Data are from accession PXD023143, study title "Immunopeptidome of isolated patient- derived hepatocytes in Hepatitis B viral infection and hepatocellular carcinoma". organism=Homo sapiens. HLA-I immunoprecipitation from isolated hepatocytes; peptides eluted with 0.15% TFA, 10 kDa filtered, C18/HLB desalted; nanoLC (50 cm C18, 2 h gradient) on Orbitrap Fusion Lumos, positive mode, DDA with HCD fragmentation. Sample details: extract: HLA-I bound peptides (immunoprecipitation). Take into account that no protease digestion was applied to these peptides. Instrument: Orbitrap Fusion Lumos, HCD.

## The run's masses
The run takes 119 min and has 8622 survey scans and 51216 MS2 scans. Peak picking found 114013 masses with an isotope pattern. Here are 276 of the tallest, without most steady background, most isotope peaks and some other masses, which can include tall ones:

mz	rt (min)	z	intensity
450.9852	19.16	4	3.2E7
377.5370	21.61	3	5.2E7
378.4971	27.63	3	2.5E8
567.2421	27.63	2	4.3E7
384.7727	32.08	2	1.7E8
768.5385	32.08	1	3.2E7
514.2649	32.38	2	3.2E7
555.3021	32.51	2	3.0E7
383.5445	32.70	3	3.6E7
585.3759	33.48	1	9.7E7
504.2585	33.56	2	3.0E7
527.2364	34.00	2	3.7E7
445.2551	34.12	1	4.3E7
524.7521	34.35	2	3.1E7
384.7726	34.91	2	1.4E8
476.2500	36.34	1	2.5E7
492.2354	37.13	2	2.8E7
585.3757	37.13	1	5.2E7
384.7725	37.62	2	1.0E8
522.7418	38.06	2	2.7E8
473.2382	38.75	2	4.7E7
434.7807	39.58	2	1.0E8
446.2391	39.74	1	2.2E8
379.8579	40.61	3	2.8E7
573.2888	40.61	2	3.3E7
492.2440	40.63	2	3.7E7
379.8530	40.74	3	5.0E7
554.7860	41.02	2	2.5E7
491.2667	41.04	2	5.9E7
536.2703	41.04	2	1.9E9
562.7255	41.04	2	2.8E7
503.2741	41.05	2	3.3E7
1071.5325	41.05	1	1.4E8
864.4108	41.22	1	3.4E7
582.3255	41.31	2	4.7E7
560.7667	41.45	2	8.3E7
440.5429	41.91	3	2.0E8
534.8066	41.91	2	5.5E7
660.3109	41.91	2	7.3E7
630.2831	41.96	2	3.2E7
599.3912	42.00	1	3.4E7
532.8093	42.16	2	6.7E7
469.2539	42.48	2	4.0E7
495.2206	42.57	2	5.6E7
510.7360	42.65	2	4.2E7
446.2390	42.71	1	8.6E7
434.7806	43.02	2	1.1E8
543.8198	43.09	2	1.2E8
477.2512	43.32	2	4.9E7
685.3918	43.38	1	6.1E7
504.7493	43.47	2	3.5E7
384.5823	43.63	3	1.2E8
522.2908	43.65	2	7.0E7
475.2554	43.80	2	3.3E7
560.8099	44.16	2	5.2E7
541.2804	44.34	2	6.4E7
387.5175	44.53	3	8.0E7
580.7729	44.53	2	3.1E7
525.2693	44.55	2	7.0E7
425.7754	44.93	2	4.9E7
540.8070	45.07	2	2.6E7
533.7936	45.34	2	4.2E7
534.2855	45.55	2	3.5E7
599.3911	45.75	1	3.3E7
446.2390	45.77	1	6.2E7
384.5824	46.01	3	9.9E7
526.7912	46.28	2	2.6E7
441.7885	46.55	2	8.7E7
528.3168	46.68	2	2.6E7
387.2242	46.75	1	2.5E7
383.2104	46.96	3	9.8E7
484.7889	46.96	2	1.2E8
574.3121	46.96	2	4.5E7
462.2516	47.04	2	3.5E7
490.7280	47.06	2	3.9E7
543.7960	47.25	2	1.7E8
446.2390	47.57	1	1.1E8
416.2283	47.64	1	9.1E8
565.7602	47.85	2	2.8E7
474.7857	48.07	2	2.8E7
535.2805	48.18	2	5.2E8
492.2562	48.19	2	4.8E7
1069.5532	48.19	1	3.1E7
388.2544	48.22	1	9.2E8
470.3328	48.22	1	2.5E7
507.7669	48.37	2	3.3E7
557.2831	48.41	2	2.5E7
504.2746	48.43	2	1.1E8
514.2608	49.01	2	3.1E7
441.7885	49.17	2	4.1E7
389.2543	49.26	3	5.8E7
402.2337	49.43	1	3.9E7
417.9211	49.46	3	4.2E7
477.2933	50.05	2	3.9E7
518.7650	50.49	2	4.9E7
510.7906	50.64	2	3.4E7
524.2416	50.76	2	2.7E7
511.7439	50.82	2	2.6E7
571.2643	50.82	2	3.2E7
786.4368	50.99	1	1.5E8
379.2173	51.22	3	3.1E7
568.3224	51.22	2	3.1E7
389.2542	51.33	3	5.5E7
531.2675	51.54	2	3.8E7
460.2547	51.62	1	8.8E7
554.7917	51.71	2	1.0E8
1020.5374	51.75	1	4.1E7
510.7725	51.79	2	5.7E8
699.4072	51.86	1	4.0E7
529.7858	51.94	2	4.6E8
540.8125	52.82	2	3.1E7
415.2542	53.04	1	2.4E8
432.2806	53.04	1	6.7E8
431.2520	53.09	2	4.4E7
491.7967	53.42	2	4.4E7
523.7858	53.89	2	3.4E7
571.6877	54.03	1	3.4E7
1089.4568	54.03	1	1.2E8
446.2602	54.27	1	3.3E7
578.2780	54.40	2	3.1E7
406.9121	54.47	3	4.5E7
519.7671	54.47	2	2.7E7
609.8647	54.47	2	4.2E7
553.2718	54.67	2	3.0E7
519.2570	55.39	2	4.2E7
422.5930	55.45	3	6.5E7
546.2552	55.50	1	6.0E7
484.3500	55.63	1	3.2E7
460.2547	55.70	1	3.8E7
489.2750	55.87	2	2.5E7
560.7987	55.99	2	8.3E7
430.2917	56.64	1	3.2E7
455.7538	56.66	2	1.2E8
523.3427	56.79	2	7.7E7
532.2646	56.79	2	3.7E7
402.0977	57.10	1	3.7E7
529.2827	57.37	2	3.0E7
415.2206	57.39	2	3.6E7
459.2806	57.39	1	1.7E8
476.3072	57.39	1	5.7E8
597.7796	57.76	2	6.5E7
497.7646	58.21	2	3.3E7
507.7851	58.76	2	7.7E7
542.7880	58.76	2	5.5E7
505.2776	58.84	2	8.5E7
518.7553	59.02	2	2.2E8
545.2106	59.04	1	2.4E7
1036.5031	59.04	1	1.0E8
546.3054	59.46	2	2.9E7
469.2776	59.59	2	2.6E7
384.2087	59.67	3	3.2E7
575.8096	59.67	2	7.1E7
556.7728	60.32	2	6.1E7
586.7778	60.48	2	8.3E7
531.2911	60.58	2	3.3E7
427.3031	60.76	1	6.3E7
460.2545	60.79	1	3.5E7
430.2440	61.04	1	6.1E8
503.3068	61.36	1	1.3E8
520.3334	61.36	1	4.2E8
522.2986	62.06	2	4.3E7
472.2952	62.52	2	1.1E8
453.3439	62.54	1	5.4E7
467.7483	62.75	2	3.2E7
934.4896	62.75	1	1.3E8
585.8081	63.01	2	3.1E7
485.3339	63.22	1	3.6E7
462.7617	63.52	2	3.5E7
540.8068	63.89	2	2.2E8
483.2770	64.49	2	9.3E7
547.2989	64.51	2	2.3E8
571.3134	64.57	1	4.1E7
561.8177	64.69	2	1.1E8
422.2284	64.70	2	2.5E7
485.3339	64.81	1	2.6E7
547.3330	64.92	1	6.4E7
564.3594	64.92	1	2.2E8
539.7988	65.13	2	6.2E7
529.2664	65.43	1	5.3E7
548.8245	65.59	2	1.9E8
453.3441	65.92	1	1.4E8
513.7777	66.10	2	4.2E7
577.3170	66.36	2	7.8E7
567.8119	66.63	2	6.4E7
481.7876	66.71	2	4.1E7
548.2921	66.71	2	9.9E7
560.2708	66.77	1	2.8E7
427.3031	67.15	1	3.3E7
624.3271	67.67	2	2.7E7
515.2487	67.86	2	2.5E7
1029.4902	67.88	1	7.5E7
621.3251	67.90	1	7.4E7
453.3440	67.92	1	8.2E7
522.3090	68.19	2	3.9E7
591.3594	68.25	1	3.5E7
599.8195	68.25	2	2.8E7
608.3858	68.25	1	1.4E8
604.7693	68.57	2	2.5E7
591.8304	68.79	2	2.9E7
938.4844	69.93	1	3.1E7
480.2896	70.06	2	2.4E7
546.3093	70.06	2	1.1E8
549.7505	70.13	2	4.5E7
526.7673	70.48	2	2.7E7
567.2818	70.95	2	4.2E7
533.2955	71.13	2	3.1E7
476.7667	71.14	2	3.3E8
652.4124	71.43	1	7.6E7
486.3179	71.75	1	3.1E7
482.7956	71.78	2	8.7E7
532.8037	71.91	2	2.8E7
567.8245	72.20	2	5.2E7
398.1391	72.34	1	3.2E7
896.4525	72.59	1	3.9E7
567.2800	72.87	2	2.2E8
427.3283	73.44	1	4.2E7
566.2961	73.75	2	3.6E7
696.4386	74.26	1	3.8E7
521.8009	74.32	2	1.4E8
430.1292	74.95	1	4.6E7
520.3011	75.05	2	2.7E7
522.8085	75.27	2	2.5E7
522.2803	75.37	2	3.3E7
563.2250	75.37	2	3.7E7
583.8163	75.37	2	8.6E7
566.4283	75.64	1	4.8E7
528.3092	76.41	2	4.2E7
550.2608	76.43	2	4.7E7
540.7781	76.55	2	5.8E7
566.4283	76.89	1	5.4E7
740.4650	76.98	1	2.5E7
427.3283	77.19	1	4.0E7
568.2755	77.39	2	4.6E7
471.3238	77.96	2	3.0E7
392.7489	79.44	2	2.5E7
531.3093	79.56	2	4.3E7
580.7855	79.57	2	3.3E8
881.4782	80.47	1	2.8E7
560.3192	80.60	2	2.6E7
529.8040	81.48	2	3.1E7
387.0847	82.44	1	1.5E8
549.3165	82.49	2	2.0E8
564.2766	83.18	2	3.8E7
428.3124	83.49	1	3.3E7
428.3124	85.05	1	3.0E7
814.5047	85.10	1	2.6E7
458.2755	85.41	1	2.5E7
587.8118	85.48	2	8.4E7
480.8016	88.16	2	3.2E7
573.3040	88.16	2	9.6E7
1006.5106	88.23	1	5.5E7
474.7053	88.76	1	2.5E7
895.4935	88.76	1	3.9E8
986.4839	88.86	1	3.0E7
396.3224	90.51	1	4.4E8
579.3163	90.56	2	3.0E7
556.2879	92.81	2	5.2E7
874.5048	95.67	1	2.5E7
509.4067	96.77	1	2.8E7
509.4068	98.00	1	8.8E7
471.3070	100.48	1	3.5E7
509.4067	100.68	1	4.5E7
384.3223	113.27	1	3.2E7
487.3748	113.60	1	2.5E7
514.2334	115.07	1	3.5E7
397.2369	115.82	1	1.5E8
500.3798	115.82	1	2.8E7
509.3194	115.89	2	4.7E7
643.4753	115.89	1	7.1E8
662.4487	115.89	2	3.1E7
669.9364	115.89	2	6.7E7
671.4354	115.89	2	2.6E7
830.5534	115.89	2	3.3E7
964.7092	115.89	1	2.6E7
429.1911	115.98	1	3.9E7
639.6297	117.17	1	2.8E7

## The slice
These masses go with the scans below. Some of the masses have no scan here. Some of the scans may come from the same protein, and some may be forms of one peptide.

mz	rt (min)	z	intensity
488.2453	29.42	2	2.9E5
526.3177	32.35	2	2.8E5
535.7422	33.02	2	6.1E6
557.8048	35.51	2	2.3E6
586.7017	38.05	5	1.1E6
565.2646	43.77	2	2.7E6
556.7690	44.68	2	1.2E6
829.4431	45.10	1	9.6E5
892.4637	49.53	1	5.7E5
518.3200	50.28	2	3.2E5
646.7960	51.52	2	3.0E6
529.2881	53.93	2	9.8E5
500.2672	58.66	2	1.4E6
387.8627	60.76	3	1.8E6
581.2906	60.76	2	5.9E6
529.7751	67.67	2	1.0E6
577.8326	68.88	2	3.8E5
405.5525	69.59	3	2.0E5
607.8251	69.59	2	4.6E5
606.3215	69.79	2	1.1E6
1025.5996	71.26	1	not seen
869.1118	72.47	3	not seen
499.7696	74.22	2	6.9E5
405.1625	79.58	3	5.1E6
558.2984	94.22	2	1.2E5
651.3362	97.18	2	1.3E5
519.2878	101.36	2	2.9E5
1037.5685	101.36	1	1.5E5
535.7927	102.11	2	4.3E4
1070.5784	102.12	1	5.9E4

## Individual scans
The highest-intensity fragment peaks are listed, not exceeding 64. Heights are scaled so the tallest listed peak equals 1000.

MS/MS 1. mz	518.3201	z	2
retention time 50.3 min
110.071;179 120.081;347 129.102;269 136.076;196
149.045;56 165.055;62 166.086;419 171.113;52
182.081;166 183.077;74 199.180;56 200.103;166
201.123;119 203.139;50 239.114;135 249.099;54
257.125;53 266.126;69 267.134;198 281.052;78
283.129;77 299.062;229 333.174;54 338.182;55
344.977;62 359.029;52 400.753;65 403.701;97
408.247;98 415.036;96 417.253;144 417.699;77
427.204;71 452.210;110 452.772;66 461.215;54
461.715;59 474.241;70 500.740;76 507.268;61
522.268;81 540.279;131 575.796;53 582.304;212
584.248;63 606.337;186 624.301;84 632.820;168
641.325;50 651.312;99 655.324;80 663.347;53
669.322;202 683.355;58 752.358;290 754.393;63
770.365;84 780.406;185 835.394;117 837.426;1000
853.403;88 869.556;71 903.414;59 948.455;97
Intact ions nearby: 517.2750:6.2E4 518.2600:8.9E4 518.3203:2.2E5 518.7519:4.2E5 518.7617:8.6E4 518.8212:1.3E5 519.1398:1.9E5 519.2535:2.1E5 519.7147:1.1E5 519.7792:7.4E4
Proposed peptide: HQQLVKVAL
Confidence: very likely
Not ruled out: n/a
From: Myomegalin (PDE4DIP, Q5VU43)
What each peak is:
b5 606.337
Imm-H 110.071
b7^2 417.253
b7-H2O^2 408.247
b2 266.126
b8^2 452.772
b4 507.268
b2-NH3 249.099
y2 203.139
Probably mixed in: AQGPTPRYF (2+, m/z 518.76): y1 166.086, b2 200.103, b3 257.125, y4 582.304, y5 683.355, y6 780.406, y7 837.426

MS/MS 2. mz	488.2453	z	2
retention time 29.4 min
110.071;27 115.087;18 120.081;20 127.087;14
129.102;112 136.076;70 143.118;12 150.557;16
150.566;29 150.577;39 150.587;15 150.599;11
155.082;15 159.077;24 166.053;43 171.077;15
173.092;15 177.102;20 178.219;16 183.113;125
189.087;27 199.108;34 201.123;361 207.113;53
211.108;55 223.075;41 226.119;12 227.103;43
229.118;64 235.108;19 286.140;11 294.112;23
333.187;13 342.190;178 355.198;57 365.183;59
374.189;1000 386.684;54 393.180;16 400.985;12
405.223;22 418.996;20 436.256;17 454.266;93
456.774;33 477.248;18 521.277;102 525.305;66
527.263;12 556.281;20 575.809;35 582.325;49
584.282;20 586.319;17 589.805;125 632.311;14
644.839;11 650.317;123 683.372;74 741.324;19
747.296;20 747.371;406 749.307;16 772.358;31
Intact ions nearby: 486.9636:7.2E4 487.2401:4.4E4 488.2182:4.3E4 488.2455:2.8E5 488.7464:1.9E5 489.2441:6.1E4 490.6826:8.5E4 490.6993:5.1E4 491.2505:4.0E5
Proposed peptide: EVPEKVAGM[+15.9949]
Confidence: near certain
Not ruled out: n/a
From: Zinc finger homeobox protein 4 (ZFHX4, Q86UP3)
What each peak is:
y7^2 374.189
y7 747.371
a2 201.123
y7-CH4SO^2 342.190
y6 650.317
y5 521.277
int VPEK 454.266
y7-CH4SO 683.372
int PEKVA 525.305
b2 229.118
y7-H2O^2 365.183
int PEK 355.198
b2-H2O 211.108
int PEKVAG 582.325
int PE 227.103
y1 166.053
y2 223.075
int PE-CO 199.108
y2-CH4SO 159.077
y3 294.112
y6-CH4SO 586.319
y4 393.180
y6-H2O 632.311

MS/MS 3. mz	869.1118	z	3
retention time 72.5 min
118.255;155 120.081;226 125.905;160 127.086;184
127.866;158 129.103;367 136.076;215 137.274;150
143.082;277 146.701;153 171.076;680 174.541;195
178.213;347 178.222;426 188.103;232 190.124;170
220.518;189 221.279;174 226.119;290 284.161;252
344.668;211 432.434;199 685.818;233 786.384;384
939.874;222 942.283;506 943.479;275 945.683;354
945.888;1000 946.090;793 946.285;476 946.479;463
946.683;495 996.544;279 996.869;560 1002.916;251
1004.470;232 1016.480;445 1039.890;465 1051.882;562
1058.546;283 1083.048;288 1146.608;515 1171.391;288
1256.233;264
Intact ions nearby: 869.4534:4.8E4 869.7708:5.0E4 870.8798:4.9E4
Proposed peptide: not identified

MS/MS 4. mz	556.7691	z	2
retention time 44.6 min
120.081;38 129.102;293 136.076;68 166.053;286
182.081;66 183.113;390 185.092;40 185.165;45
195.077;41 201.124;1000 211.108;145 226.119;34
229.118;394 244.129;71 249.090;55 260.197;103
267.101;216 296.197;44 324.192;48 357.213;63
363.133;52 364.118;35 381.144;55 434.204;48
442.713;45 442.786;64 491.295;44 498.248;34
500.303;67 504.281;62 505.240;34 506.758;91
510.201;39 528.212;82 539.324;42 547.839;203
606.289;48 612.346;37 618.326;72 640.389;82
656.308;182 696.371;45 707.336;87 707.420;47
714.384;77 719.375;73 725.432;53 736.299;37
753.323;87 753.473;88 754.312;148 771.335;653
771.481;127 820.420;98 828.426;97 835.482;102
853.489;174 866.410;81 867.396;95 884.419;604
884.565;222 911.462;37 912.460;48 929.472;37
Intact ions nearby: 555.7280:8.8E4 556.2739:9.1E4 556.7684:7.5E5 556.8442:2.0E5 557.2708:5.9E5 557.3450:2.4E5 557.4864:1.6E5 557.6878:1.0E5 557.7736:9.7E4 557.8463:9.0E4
Proposed peptide: EVIDKFNTM[+15.9949]
Confidence: near certain
Not ruled out: n/a
From: Phosphatidylinositol 3,4,5-trisphosphate-dependent Rac exchanger 2 protein (PREX2, Q70Z35)
What each peak is:
a2 201.124
y6 771.335
y7 884.419
b2 229.118
y1 166.053
y2 267.101
y5 656.308
y6-NH3 754.312
b2-H2O 211.108
y7-CH4SO 820.420
b7-H2O 828.426
y7-NH3 867.396
y6-H2O 753.323
y6-CH4SO 707.336
y4 528.212
y7-H2O 866.410
b6-H2O 714.384
int DK 244.129
int IDK 357.213
int IDKF 504.281
y3 381.144
y2-H2O 249.090
y3-H2O 363.133
b3-H2O 324.192
y7-NH3^2 434.204
y7^2 442.713
y4-H2O 510.201
Imm-F 120.081
b8-H2O 929.472
y3-NH3 364.118
int DKFN 505.240
Probably mixed in: EVINRIQKL (2+, m/z 556.84): y2 260.197, b5 612.346, b6 725.432, y6 771.481, b7 853.489, y7 884.565

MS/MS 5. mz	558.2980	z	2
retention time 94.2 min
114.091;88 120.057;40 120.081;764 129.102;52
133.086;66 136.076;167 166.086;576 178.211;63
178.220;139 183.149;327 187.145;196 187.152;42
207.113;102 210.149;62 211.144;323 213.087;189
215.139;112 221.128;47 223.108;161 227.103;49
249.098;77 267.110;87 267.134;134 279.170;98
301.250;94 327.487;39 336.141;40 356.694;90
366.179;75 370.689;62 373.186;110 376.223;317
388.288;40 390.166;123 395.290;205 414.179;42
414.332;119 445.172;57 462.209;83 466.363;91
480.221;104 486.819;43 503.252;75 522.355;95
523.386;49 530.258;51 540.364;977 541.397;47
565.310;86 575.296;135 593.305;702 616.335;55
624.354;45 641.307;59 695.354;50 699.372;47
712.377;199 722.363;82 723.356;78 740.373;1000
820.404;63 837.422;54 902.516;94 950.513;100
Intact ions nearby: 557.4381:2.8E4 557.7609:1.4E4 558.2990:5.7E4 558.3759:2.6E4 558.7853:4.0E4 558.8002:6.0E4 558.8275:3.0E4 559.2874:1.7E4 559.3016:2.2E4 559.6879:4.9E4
Proposed peptide: EHVNLFPLF
Confidence: near certain
Not ruled out: n/a
From: Zinc finger protein 644 (ZNF644, Q9H582)
What each peak is:
b6 740.373
Imm-F 120.081
b5 593.305
y1 166.086
int PL-CO 183.149
int PL 211.144
y3 376.223
a6 712.377
b5-H2O 575.296
b4 480.221
b8 950.513
y2 279.170
b2 267.110
a5 565.310
b4-H2O 462.209
b6-H2O 722.363
b2-H2O 249.098
b3 366.179
b7-NH3 820.404
b6^2 370.689
b7 837.422

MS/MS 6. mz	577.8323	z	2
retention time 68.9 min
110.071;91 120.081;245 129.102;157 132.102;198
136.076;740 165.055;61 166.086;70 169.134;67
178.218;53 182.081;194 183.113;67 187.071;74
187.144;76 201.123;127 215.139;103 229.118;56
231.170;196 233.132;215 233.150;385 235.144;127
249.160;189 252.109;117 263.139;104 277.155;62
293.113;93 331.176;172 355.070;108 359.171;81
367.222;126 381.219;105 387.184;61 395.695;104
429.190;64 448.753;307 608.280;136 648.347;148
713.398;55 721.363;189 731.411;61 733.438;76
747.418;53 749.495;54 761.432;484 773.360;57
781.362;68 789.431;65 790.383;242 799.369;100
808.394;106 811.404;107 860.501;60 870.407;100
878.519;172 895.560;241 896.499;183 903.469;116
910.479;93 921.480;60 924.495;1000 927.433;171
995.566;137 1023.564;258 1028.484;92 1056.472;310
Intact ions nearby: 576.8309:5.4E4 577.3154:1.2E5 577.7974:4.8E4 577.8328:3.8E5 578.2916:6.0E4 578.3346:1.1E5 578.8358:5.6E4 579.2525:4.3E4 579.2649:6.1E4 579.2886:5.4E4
Proposed peptide: LYSRQLYVL
Confidence: near certain
Not ruled out: n/a
From: Ubiquitin-like modifier-activating enzyme 1 (UBA1, P22314) (or a close relative)
What each peak is:
b7 924.495
Imm-Y 136.076
b6 761.432
b8 1023.564
y1 132.102
y2 231.170
a2 249.160
a7 896.499
y7 878.519
b5 648.347
a8 995.566
b6^2 381.219
a6 733.438
b2 277.155
y7-H2O 860.501

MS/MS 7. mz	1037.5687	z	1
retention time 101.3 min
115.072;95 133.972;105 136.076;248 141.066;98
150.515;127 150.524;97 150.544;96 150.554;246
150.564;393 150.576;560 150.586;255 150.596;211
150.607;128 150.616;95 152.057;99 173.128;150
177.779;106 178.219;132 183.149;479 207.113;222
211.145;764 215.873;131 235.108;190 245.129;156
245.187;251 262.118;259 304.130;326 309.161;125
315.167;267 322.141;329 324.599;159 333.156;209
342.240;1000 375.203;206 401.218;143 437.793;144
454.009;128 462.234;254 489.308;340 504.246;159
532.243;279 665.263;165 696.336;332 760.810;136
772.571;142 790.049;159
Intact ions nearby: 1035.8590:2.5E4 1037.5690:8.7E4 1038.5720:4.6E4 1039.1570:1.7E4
Proposed peptide: AYSLNFPLL
Confidence: near certain
Not ruled out: n/a
From: Alpha-mannosidase 2C1 (MAN2C1, Q9NTJ4)
What each peak is:
y3 342.240
y4 489.308
b6 696.336
b3 322.141
b5-NH3 532.243
int SLN 315.167
int SLNF 462.234
y2 245.187
Imm-Y 136.076
a2 207.113
int LNF 375.203
b2 235.108

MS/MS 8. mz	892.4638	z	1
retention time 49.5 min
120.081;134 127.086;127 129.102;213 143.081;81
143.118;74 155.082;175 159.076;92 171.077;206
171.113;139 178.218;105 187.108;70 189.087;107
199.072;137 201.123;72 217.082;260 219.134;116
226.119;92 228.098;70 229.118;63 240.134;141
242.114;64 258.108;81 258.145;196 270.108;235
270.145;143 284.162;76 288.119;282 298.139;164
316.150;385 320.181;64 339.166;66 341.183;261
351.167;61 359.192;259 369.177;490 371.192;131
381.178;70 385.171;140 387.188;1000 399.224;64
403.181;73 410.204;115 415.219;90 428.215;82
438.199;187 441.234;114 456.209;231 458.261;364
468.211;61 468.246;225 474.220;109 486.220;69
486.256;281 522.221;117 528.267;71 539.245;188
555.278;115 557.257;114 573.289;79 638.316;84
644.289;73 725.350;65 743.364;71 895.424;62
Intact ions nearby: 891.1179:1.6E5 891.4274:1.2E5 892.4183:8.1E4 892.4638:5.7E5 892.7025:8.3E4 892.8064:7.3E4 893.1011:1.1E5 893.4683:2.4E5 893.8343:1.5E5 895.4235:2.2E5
Proposed peptide: VASEVSTSL
Confidence: near certain
Not ruled out: n/a
From: Protein SON (SON, P18583)
What each peak is:
b4 387.188
b4-H2O 369.177
int SEV 316.150
a5 458.261
int ASE 288.119
b5 486.256
a4 359.192
int ASE-H2O 270.108
b5-H2O 468.246
b3 258.145
int SEV-H2O 298.139
b2 171.113
y2 219.134
b6-H2O 555.278
b6 573.289
a2 143.118
int SEVS 403.181
y2-H2O 201.123
b8-H2O 743.364
y3 320.181

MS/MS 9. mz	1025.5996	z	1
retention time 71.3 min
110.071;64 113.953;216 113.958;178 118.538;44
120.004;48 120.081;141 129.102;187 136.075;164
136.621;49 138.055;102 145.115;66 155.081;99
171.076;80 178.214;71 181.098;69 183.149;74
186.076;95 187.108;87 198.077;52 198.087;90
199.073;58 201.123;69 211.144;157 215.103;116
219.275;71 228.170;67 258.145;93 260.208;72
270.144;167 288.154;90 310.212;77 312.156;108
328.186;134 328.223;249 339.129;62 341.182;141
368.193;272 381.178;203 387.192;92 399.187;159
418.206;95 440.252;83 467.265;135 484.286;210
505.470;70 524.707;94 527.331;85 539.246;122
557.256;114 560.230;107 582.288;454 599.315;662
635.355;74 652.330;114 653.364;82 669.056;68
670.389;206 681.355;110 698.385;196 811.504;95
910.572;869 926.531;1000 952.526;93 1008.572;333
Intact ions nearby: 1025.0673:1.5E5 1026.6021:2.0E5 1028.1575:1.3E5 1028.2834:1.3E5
Proposed peptide: DVIRDVPLV
Confidence: near certain
Not ruled out: n/a
From: F-box/LRR-repeat protein 18 (FBXL18, Q96ME1)
What each peak is:
y8 910.572
b5 599.315
b5-NH3 582.288
p-NH3 1008.572
y3 328.223
b4 484.286
a6 670.389
b6 698.385
b4-NH3 467.265
b3 328.186
b2 215.103
b6-NH3 681.355
int DVP 312.156
y7 811.504
a2 187.108
y3-H2O 310.212

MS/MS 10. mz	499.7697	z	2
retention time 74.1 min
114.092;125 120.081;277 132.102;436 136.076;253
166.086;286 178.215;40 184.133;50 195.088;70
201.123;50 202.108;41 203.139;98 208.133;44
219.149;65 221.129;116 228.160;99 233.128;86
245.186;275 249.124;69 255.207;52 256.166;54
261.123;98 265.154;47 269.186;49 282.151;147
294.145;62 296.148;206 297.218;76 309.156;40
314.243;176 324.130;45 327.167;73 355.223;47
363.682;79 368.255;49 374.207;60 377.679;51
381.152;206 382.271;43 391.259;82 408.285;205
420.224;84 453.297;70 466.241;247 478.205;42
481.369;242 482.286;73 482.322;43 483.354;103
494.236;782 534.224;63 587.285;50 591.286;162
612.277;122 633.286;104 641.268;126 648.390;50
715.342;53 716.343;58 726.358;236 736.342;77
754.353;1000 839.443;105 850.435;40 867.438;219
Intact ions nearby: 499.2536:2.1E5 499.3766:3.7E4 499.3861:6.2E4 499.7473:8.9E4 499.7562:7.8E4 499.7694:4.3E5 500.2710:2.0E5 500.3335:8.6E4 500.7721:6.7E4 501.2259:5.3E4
Proposed peptide: GHEGIPYLI
Confidence: near certain
Not ruled out: n/a
From: 17-beta-hydroxysteroid dehydrogenase 13 (HSD17B13, Q7Z5P4)
What each peak is:
b7 754.353
b5 494.236
y1 132.102
y2 245.186
Imm-Y 136.076
a5 466.241
a7 726.358
b8 867.438
b4 381.152
b6^2 296.148
b6 591.286
y1-H2O 114.092
a8 839.443
int PY 261.123
int PY-CO 233.128
b7-H2O 736.342
b2 195.088
int IPY 374.207
b7^2 377.679
b3 324.130

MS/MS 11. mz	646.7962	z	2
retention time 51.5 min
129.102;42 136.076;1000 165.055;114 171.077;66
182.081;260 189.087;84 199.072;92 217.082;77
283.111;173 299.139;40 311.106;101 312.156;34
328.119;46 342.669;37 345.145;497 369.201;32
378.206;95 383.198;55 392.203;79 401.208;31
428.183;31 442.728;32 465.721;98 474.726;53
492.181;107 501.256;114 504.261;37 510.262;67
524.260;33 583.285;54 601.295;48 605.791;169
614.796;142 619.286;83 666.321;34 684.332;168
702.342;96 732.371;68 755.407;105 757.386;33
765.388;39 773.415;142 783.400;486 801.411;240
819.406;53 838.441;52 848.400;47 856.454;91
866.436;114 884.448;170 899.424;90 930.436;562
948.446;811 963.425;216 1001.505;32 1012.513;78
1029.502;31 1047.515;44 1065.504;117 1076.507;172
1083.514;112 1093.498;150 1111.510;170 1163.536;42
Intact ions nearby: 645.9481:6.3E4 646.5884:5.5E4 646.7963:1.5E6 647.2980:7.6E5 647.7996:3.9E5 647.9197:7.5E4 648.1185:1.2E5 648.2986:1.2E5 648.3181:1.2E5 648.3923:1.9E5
Proposed peptide: ESIDRTVM[+15.9949]YY
Confidence: near certain
Not ruled out: n/a
From: Amino acid transporter heavy chain SLC3A1 (SLC3A1, Q07837)
What each peak is:
Imm-Y 136.076
b8 948.446
b8-H2O 930.436
y2 345.145
b7-H2O 783.400
y1 182.081
b7 801.411
y7 963.425
int M[+15.9949]Y-CO 283.111
y8 1076.507
b9 1111.510
b8-CH4SO 884.448
b6-H2O 684.332
b9-H2O 1093.498
a7 773.415
p-CH4SO^2 614.796
a9 1083.514
y3 492.181
int M[+15.9949]Y 311.106
b8-H2O^2 465.721
b6 702.342
b2-H2O 199.072
y7-CH4SO 899.424
a2 189.087
b7-H2O^2 392.203
y8-CH4SO 1012.513
b2 217.082
b5-H2O 583.285
b8^2 474.726
b5 601.295
y6 848.400
b9-CH4SO 1047.515
y9 1163.536
b6-H2O^2 342.669
int RTVM[+15.9949] 504.261
b3-H2O 312.156
b7^2 401.208
y3-CH4SO 428.183

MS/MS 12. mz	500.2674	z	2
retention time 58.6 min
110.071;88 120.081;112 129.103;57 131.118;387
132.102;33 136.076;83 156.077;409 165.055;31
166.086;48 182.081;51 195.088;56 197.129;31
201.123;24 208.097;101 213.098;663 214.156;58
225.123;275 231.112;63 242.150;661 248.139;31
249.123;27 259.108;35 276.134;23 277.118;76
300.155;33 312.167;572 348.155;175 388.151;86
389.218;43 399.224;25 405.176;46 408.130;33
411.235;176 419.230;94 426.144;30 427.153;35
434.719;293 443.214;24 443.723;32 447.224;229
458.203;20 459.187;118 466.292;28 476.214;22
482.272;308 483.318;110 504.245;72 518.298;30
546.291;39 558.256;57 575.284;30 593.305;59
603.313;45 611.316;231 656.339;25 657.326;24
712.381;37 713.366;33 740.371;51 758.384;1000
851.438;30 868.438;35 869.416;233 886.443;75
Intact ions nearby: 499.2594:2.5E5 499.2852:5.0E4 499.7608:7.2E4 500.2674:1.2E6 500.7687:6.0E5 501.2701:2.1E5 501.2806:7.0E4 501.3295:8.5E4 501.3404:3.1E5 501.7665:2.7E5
Proposed peptide: IQFEAVVGH
Confidence: near certain
Not ruled out: n/a
From: 17-beta-hydroxysteroid dehydrogenase 13 (HSD17B13, Q7Z5P4)
What each peak is:
y7 758.384
y2 213.098
b2 242.150
y3 312.167
y1 156.077
y5 482.272
y8-H2O^2 434.719
b2-NH3 225.123
y8-NH3 869.416
y6 611.316
int FEAV 447.224
y4 411.235
int FEA 348.155
Imm-F 120.081
Imm-H 110.071
int FE 277.118
y8 886.443
y6-H2O 593.305
a2 214.156
y2-H2O 195.088
y7-H2O 740.371
int QFE 405.176
b3 389.218
y8-H2O 868.438
int FE-H2O 259.108
int EAV 300.155
y8^2 443.723
int QF-CO 248.139
int FE-CO 249.123
int EAVV 399.224
int QF 276.134
int QFEA 476.214

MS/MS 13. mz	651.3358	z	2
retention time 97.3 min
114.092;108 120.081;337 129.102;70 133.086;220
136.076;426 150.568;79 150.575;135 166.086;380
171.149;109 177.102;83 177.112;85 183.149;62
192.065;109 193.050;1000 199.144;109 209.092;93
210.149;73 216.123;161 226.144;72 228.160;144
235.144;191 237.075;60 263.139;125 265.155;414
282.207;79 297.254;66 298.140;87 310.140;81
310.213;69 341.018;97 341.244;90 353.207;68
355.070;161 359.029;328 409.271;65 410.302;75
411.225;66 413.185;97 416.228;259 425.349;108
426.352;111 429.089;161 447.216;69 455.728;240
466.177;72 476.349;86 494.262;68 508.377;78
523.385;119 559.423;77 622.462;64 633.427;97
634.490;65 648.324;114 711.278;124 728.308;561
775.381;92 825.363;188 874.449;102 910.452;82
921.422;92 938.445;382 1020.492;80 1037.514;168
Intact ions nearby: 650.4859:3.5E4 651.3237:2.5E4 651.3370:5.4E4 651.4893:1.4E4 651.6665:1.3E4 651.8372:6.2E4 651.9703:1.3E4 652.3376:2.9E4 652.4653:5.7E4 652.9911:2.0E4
Proposed peptide: VYFGM[+15.9949]NPIVVF
Confidence: near certain
Not ruled out: n/a
From: Cytochrome P450 2C8 (CYP2C8, P10632)
What each peak is:
b6 728.308
Imm-Y 136.076
y2 265.155
b8 938.445
y1 166.086
Imm-F 120.081
a2 235.144
b7 825.363
b9 1037.514
b2 263.139
b6-NH3 711.278
b8-CH4SO 874.449
b8-NH3 921.422
a8 910.452
b9-NH3 1020.492
int FGM[+15.9949]N 466.177
int PIV 310.213

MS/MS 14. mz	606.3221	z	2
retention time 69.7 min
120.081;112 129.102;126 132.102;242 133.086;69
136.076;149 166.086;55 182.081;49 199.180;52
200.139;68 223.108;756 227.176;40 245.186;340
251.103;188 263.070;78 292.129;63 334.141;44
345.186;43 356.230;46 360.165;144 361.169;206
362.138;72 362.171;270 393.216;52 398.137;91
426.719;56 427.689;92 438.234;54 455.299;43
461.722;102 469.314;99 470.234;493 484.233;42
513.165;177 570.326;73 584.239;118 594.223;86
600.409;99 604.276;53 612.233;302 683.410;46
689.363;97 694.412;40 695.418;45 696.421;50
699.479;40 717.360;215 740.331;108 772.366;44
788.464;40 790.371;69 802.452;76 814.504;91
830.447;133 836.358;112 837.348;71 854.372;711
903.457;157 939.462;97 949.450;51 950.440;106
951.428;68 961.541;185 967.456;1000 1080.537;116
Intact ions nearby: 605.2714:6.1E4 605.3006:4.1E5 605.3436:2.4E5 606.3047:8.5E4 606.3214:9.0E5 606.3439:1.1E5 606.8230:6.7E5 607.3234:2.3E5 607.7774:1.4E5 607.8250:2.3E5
Proposed peptide: SYM[+15.9949]DVKNILL
Confidence: near certain
Not ruled out: n/a
From: Microsomal triglyceride transfer protein large subunit (MTTP, P55157)
What each peak is:
b8 967.456
a2 223.108
b7 854.372
y2 245.186
b5 612.233
y1 132.102
b2 251.103
y8 961.541
b4 513.165
b8-CH4SO 903.457
Imm-Y 136.076
a5 584.239
b9 1080.537
b7-H2O 836.358
b6 740.331
int KNIL 469.314
y5 600.409
a8 939.462
b7^2 427.689
b3 398.137
y7 814.504
b5-H2O 594.223
int M[+15.9949]D 263.070
int M[+15.9949]DV 362.138
b7-NH3 837.348
b7-CH4SO 790.371
b8-H2O 949.450
int KNI 356.230
b3-CH4SO 334.141
int VKNI 455.299
b8^2 484.233
y2-H2O 227.176
y6 699.479

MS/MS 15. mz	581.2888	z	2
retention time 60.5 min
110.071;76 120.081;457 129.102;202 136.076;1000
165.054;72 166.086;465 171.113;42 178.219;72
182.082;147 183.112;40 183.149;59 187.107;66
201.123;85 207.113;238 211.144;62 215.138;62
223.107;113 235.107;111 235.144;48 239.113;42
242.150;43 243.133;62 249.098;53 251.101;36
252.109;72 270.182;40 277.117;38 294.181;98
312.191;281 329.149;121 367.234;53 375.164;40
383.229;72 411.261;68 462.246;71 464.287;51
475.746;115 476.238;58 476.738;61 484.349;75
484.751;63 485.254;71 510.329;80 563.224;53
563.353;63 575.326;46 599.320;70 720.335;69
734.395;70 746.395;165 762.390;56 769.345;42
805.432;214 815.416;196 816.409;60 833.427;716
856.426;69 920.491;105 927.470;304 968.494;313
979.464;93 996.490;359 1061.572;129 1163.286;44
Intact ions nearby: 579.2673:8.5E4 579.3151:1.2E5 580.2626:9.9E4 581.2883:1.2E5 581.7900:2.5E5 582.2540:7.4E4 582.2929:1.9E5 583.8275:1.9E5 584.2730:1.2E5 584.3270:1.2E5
Proposed peptide: AYARIGNSYF
Confidence: near certain
Not ruled out: n/a
From: Stress-induced-phosphoprotein 1 (STIP1, P31948)
What each peak is:
Imm-Y 136.076
b8 833.427
y1 166.086
Imm-F 120.081
b9 996.490
a9 968.494
y8 927.470
a2 207.113
a8 805.432
b8-H2O 815.416
b7 746.395
y2 329.149
int SY-CO 223.107
b2 235.107
b9-NH3 979.464
b4 462.246
y7 856.426
b5 575.326
int IG 171.113
int SY 251.101

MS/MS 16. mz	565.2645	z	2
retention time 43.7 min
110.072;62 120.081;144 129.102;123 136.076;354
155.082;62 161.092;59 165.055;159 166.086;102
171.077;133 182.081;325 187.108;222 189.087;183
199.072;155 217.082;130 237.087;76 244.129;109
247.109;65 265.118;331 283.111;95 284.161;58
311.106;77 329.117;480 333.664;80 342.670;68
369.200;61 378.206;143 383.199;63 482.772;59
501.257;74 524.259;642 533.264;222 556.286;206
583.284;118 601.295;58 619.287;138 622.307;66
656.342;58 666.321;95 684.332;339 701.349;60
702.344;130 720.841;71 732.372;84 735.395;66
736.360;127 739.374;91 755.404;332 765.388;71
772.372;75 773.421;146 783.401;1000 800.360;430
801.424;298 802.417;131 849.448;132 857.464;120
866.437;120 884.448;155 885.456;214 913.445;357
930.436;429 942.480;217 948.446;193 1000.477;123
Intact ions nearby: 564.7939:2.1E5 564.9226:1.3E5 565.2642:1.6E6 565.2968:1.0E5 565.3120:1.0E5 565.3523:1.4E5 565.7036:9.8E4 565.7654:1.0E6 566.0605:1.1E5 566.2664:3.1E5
Compared with scan 11, this peptide measures about 163.06 Da lighter. Recurring here: that scan's b2, b5, b6, b8 and y1. Shifted by that mass: scan 11's y3 to 329.117 (y2 here), y7 to 800.360 (y6 here), y8 to 913.445 (y7 here), y9 to 1000.477 (y8 here).
Proposed peptide: ESIDRTVM[+15.9949]Y
Confidence: near certain
Not ruled out: n/a
From: Amino acid transporter heavy chain SLC3A1 (SLC3A1, Q07837)
What each peak is:
b7-H2O 783.401
y2 329.117
y6 800.360
b8-H2O 930.436
y7 913.445
Imm-Y 136.076
b6-H2O 684.332
y2-CH4SO 265.118
y1 182.081
p-CH4SO^2 533.264
b8 948.446
a2 189.087
b2-H2O 199.072
b8-CH4SO 884.448
y7-CH4SO 849.448
b6 702.344
b2 217.082
y6-CH4SO 736.360
y8 1000.477
b5-H2O 583.284
y2-H2O 311.106
b6-H2O^2 342.670
int VM[+15.9949] 247.109
b5 601.295

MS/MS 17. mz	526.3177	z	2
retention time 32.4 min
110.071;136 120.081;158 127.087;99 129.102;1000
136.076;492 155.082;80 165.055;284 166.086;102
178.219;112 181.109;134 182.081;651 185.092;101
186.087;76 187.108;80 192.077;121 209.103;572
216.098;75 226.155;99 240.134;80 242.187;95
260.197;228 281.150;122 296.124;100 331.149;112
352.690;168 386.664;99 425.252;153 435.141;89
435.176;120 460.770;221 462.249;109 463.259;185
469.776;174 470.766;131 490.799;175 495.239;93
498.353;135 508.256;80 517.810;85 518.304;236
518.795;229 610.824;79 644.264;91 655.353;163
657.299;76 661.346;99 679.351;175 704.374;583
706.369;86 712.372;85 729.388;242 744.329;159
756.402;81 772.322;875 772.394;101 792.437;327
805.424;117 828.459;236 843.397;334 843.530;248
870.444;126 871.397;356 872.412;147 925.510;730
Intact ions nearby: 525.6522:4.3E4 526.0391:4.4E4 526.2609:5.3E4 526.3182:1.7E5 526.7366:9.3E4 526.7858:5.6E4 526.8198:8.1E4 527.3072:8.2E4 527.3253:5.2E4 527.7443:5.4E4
Proposed peptide: AHQDKVIKI
Confidence: near certain
Not ruled out: n/a
From: Microsomal triglyceride transfer protein large subunit (MTTP, P55157)
What each peak is:
b2 209.103
b7 792.437
y7 843.530
y2 260.197
b8^2 460.770
b6 679.351
y8^2 490.799
Imm-H 110.071
a2 181.109
b6-H2O 661.346
y2-H2O 242.187

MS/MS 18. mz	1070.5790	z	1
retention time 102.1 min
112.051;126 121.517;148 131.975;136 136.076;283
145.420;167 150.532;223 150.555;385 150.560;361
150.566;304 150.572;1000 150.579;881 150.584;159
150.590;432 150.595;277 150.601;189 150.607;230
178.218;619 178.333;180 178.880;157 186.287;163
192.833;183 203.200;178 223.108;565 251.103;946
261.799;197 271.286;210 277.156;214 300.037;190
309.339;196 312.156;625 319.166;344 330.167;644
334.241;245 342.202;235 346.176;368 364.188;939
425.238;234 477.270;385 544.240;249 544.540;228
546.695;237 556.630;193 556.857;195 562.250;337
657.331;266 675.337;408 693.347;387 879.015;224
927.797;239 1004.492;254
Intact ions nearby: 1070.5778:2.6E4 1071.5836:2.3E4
Proposed peptide: SYILDTLVF
Confidence: very likely
Not ruled out: n/a
From: Transportin-2 (TNPO2, O14787)
What each peak is:
b2 251.103
b3 364.188
int LDT 330.167
int LDT-H2O 312.156
a2 223.108
b6-H2O 675.337
b6 693.347
b4 477.270
Imm-Y 136.076
int ILD 342.202

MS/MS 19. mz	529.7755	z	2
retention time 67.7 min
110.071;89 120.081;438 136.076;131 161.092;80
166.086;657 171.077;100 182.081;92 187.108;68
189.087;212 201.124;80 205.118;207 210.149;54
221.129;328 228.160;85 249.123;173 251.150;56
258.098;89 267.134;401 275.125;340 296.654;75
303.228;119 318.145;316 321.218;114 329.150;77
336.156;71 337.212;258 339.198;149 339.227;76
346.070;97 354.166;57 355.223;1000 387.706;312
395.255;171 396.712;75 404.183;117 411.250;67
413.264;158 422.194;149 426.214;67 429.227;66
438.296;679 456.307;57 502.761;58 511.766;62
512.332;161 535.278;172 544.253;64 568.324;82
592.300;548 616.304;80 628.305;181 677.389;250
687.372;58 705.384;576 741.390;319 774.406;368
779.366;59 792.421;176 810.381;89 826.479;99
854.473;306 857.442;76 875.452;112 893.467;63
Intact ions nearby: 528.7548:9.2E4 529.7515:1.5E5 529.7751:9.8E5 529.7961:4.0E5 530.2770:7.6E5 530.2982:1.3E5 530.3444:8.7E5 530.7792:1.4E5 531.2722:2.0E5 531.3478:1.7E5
Proposed peptide: HHFLGISTF
Confidence: near certain
Not ruled out: n/a
From: Alcohol dehydrogenase 1A (ADH1A, P07327)
What each peak is:
y1 166.086
b6 705.384
b5 592.300
Imm-F 120.081
y2 267.134
b7-H2O 774.406
b2 275.125
b7-H2O^2 387.706
a6 677.389
int ST 189.087
b7 792.421
y2-H2O 249.123
b4 535.278
b3 422.194
b3-H2O 404.183
b8-H2O 875.452
int ST-H2O 171.077
Imm-H 110.071
int ST-CO 161.092
int IS 201.124
b7^2 396.712
b5^2 296.654
y3-H2O 336.156
b8 893.467
b6-H2O 687.372
y3 354.166

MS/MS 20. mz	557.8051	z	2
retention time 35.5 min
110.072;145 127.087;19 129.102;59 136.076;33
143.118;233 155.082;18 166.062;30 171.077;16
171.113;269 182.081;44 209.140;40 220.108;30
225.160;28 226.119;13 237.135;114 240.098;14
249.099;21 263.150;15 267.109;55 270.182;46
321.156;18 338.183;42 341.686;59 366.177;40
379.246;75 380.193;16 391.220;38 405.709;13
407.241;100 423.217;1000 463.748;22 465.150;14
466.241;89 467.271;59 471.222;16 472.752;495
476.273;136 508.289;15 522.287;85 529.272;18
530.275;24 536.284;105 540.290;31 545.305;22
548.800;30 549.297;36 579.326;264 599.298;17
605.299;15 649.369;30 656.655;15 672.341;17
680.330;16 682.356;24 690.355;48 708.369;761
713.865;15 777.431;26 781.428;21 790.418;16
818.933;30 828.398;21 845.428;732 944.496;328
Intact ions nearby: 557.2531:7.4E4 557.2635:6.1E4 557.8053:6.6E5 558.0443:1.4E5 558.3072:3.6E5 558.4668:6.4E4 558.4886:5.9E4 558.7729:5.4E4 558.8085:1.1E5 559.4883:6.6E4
Proposed peptide: AVVHEIQRY
Confidence: near certain
Not ruled out: n/a
From: Cytochrome P450 2C8 (CYP2C8, P10632) (or a close relative)
What each peak is:
y6^2 423.217
y5 708.369
y6 845.428
y7^2 472.752
y7 944.496
b2 171.113
y4 579.326
a2 143.118
Imm-H 110.072
int VH 237.135
b5 536.284
b4 407.241
y3 466.241
y8^2 522.287
a4 379.246
b8^2 467.271
int HE 267.109
y5-H2O 690.355
b3 270.182
y1 182.081
y2 338.183
int VH-CO 209.140
int VHE 366.177
p-NH3^2 549.297
Imm-Y 136.076
p-H2O^2 548.800
b6 649.369
b7 777.431
y7-H2O^2 463.748
y6-NH3 828.398
int HE-H2O 249.099
y2-NH3 321.156
int HEI 380.193
a5 508.289

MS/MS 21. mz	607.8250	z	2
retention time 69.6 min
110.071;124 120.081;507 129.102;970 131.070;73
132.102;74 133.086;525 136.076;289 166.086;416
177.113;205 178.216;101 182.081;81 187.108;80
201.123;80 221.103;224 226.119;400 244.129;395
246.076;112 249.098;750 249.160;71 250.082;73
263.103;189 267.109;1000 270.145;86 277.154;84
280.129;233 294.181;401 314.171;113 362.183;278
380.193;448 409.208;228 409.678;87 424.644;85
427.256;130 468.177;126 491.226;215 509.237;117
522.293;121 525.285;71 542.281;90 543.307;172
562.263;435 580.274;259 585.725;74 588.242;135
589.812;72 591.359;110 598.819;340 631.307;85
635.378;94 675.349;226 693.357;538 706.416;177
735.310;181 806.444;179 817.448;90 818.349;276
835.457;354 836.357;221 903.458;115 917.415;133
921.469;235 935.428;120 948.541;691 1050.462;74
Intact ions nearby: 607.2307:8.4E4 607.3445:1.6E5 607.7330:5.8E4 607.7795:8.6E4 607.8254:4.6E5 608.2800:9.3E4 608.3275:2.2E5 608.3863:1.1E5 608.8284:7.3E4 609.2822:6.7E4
Proposed peptide: EHIEALLDKF
Confidence: near certain
Not ruled out: n/a
From: Serine/threonine-protein kinase B-raf (BRAF, P15056)
What each peak is:
b2 267.109
b2-H2O 249.098
y8 948.541
b6 693.357
Imm-F 120.081
b3 380.193
b5-H2O 562.263
y1 166.086
y2 294.181
int DK 244.129
y7 835.457
p-H2O^2 598.819
b3-H2O 362.183
b5 580.274
b8 921.469
y3 409.208
b6-H2O 675.349
b4-H2O 491.226
b7 806.444
y6 706.416
y9^2 543.307
int IEAL 427.256
Imm-H 110.071
y4 522.293
b4 509.237
b8-H2O 903.458
int IEA 314.171
y5 635.378
y7-H2O 817.448
y2-NH3 277.154
b9^2 525.285
Probably mixed in: YHSEAFTVNF (2+, m/z 607.78): y2 280.129, b5 588.242, b6 735.310, b7 836.357, b8 935.428

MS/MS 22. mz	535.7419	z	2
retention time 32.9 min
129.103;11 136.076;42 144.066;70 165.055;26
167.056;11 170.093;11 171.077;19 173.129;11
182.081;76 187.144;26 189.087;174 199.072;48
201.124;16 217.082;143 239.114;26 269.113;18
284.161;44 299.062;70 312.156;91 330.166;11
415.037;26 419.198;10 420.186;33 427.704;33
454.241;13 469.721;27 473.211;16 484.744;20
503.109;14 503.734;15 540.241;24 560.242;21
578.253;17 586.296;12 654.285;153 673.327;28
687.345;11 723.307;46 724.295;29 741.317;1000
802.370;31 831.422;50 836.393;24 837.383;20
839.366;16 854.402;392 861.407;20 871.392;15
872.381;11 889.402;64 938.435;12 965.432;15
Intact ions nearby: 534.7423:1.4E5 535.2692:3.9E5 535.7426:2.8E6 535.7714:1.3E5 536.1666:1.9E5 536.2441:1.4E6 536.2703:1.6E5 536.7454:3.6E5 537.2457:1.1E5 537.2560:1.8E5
Proposed peptide: DTISNRDSY
Confidence: near certain
Not ruled out: n/a
From: Phosphatidylinositol 3,4,5-trisphosphate-dependent Rac exchanger 2 protein (PREX2, Q70Z35)
What each peak is:
y6 741.317
y7 854.402
a2 189.087
y5 654.285
b2 217.082
b3-H2O 312.156
y1 182.081
b8 889.402
b2-H2O 199.072
y6-H2O 723.307
Imm-Y 136.076
y7^2 427.704
b7 802.370
y6-NH3 724.295
y4 540.241
y7-H2O 836.393
a8 861.407
y2 269.113
int IS 201.124
int SNRD 473.211
b8-H2O 871.392
b8-NH3 872.381
int IS-CO 173.129
b3 330.166
b6 687.345

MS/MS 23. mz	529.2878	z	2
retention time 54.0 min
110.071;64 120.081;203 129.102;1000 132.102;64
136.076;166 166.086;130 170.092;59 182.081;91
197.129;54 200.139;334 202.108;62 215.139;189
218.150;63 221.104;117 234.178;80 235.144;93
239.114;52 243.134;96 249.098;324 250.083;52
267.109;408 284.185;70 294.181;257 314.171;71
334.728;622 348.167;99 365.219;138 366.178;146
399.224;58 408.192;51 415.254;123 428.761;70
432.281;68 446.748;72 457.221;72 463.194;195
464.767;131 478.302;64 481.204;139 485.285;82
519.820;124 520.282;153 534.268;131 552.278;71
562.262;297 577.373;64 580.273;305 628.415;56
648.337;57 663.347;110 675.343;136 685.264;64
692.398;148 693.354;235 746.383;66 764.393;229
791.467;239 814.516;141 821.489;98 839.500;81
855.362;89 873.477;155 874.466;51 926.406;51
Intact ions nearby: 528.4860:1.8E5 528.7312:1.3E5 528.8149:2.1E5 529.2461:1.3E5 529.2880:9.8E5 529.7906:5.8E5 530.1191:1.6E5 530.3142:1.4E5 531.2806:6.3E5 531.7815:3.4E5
Proposed peptide: EHVDVIAKF
Confidence: near certain
Not ruled out: n/a
From: Protein RRP5 homolog (PDCD11, Q14690)
What each peak is:
b2 267.109
int AK 200.139
b2-H2O 249.098
b5 580.273
b5-H2O 562.262
y2 294.181
y7 791.467
b6 693.354
b7 764.393
Imm-F 120.081
b4-H2O 463.194
p-H2O^2 520.282
y6 692.398
b3 366.178
b4 481.204
y3 365.219
b6-H2O 675.343
y8^2 464.767
y1 166.086
b3-H2O 348.167
b8^2 446.748
int VDV 314.171
a5 552.278
b7-H2O 746.383
Imm-H 110.071
y4 478.302
y5 577.373
int DVIA 399.224
a2 239.114

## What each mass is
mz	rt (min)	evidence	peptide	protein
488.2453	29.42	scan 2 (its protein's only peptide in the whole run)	EVPEKVAGM[+15.9949]	ZFHX4 (rests on one peptide)
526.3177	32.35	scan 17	AHQDKVIKI	MTTP
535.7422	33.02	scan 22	DTISNRDSY	PREX2
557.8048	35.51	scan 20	AVVHEIQRY	CYP2C8 (or a close relative)
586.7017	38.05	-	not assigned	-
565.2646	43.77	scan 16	ESIDRTVM[+15.9949]Y	SLC3A1
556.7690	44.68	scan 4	EVIDKFNTM[+15.9949]	PREX2
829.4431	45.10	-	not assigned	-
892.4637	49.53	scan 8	VASEVSTSL	SON
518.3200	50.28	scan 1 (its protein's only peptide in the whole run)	HQQLVKVAL	PDE4DIP (rests on one peptide)
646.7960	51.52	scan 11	ESIDRTVM[+15.9949]YY	SLC3A1
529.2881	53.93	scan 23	EHVDVIAKF	PDCD11
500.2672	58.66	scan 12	IQFEAVVGH	HSD17B13
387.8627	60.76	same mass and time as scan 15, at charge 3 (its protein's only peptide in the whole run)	AYARIGNSYF	STIP1 (rests on one peptide)
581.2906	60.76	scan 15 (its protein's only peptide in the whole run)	AYARIGNSYF	STIP1 (rests on one peptide)
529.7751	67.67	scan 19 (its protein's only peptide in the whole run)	HHFLGISTF	ADH1A (rests on one peptide)
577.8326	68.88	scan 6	LYSRQLYVL	UBA1 (or a close relative)
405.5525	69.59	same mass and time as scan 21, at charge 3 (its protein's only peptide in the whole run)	EHIEALLDKF	BRAF (rests on one peptide)
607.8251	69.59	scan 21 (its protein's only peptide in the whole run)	EHIEALLDKF	BRAF (rests on one peptide)
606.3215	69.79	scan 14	SYM[+15.9949]DVKNILL	MTTP
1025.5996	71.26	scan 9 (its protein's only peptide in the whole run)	DVIRDVPLV	FBXL18 (rests on one peptide)
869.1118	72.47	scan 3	not assigned	-
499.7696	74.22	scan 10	GHEGIPYLI	HSD17B13
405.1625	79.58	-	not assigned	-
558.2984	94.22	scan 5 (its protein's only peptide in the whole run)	EHVNLFPLF	ZNF644 (rests on one peptide)
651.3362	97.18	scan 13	VYFGM[+15.9949]NPIVVF	CYP2C8
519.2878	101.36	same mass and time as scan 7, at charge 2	AYSLNFPLL	MAN2C1
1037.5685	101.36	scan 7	AYSLNFPLL	MAN2C1
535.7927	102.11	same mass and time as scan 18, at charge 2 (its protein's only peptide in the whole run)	SYILDTLVF	TNPO2 (rests on one peptide)
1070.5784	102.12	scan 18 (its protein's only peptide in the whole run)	SYILDTLVF	TNPO2 (rests on one peptide)

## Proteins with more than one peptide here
- Scans 4 and 22: 2 peptides of Phosphatidylinositol 3,4,5-trisphosphate-dependent Rac exchanger 2 protein (PREX2, Q70Z35). These scans cover residues 790-798 and 1100-1108 of its 1606 residues.
- Scans 10 and 12: 2 peptides of 17-beta-hydroxysteroid dehydrogenase 13 (HSD17B13, Q7Z5P4). These scans cover residues 175-183 and 287-295 of its 300 residues.
- Scans 11 and 16: 2 peptides of Amino acid transporter heavy chain SLC3A1 (SLC3A1, Q07837). These scans cover residues 388-397 of its 685 residues.
- Scans 13 and 20: 2 peptides of Cytochrome P450 2C8 (CYP2C8, P10632). These scans cover residues 67-77 and 350-358 of its 490 residues. 1 of the peptides could also come from a close relative.
- Scans 14 and 17: 2 peptides of Microsomal triglyceride transfer protein large subunit (MTTP, P55157). These scans cover residues 180-188 and 553-562 of its 894 residues.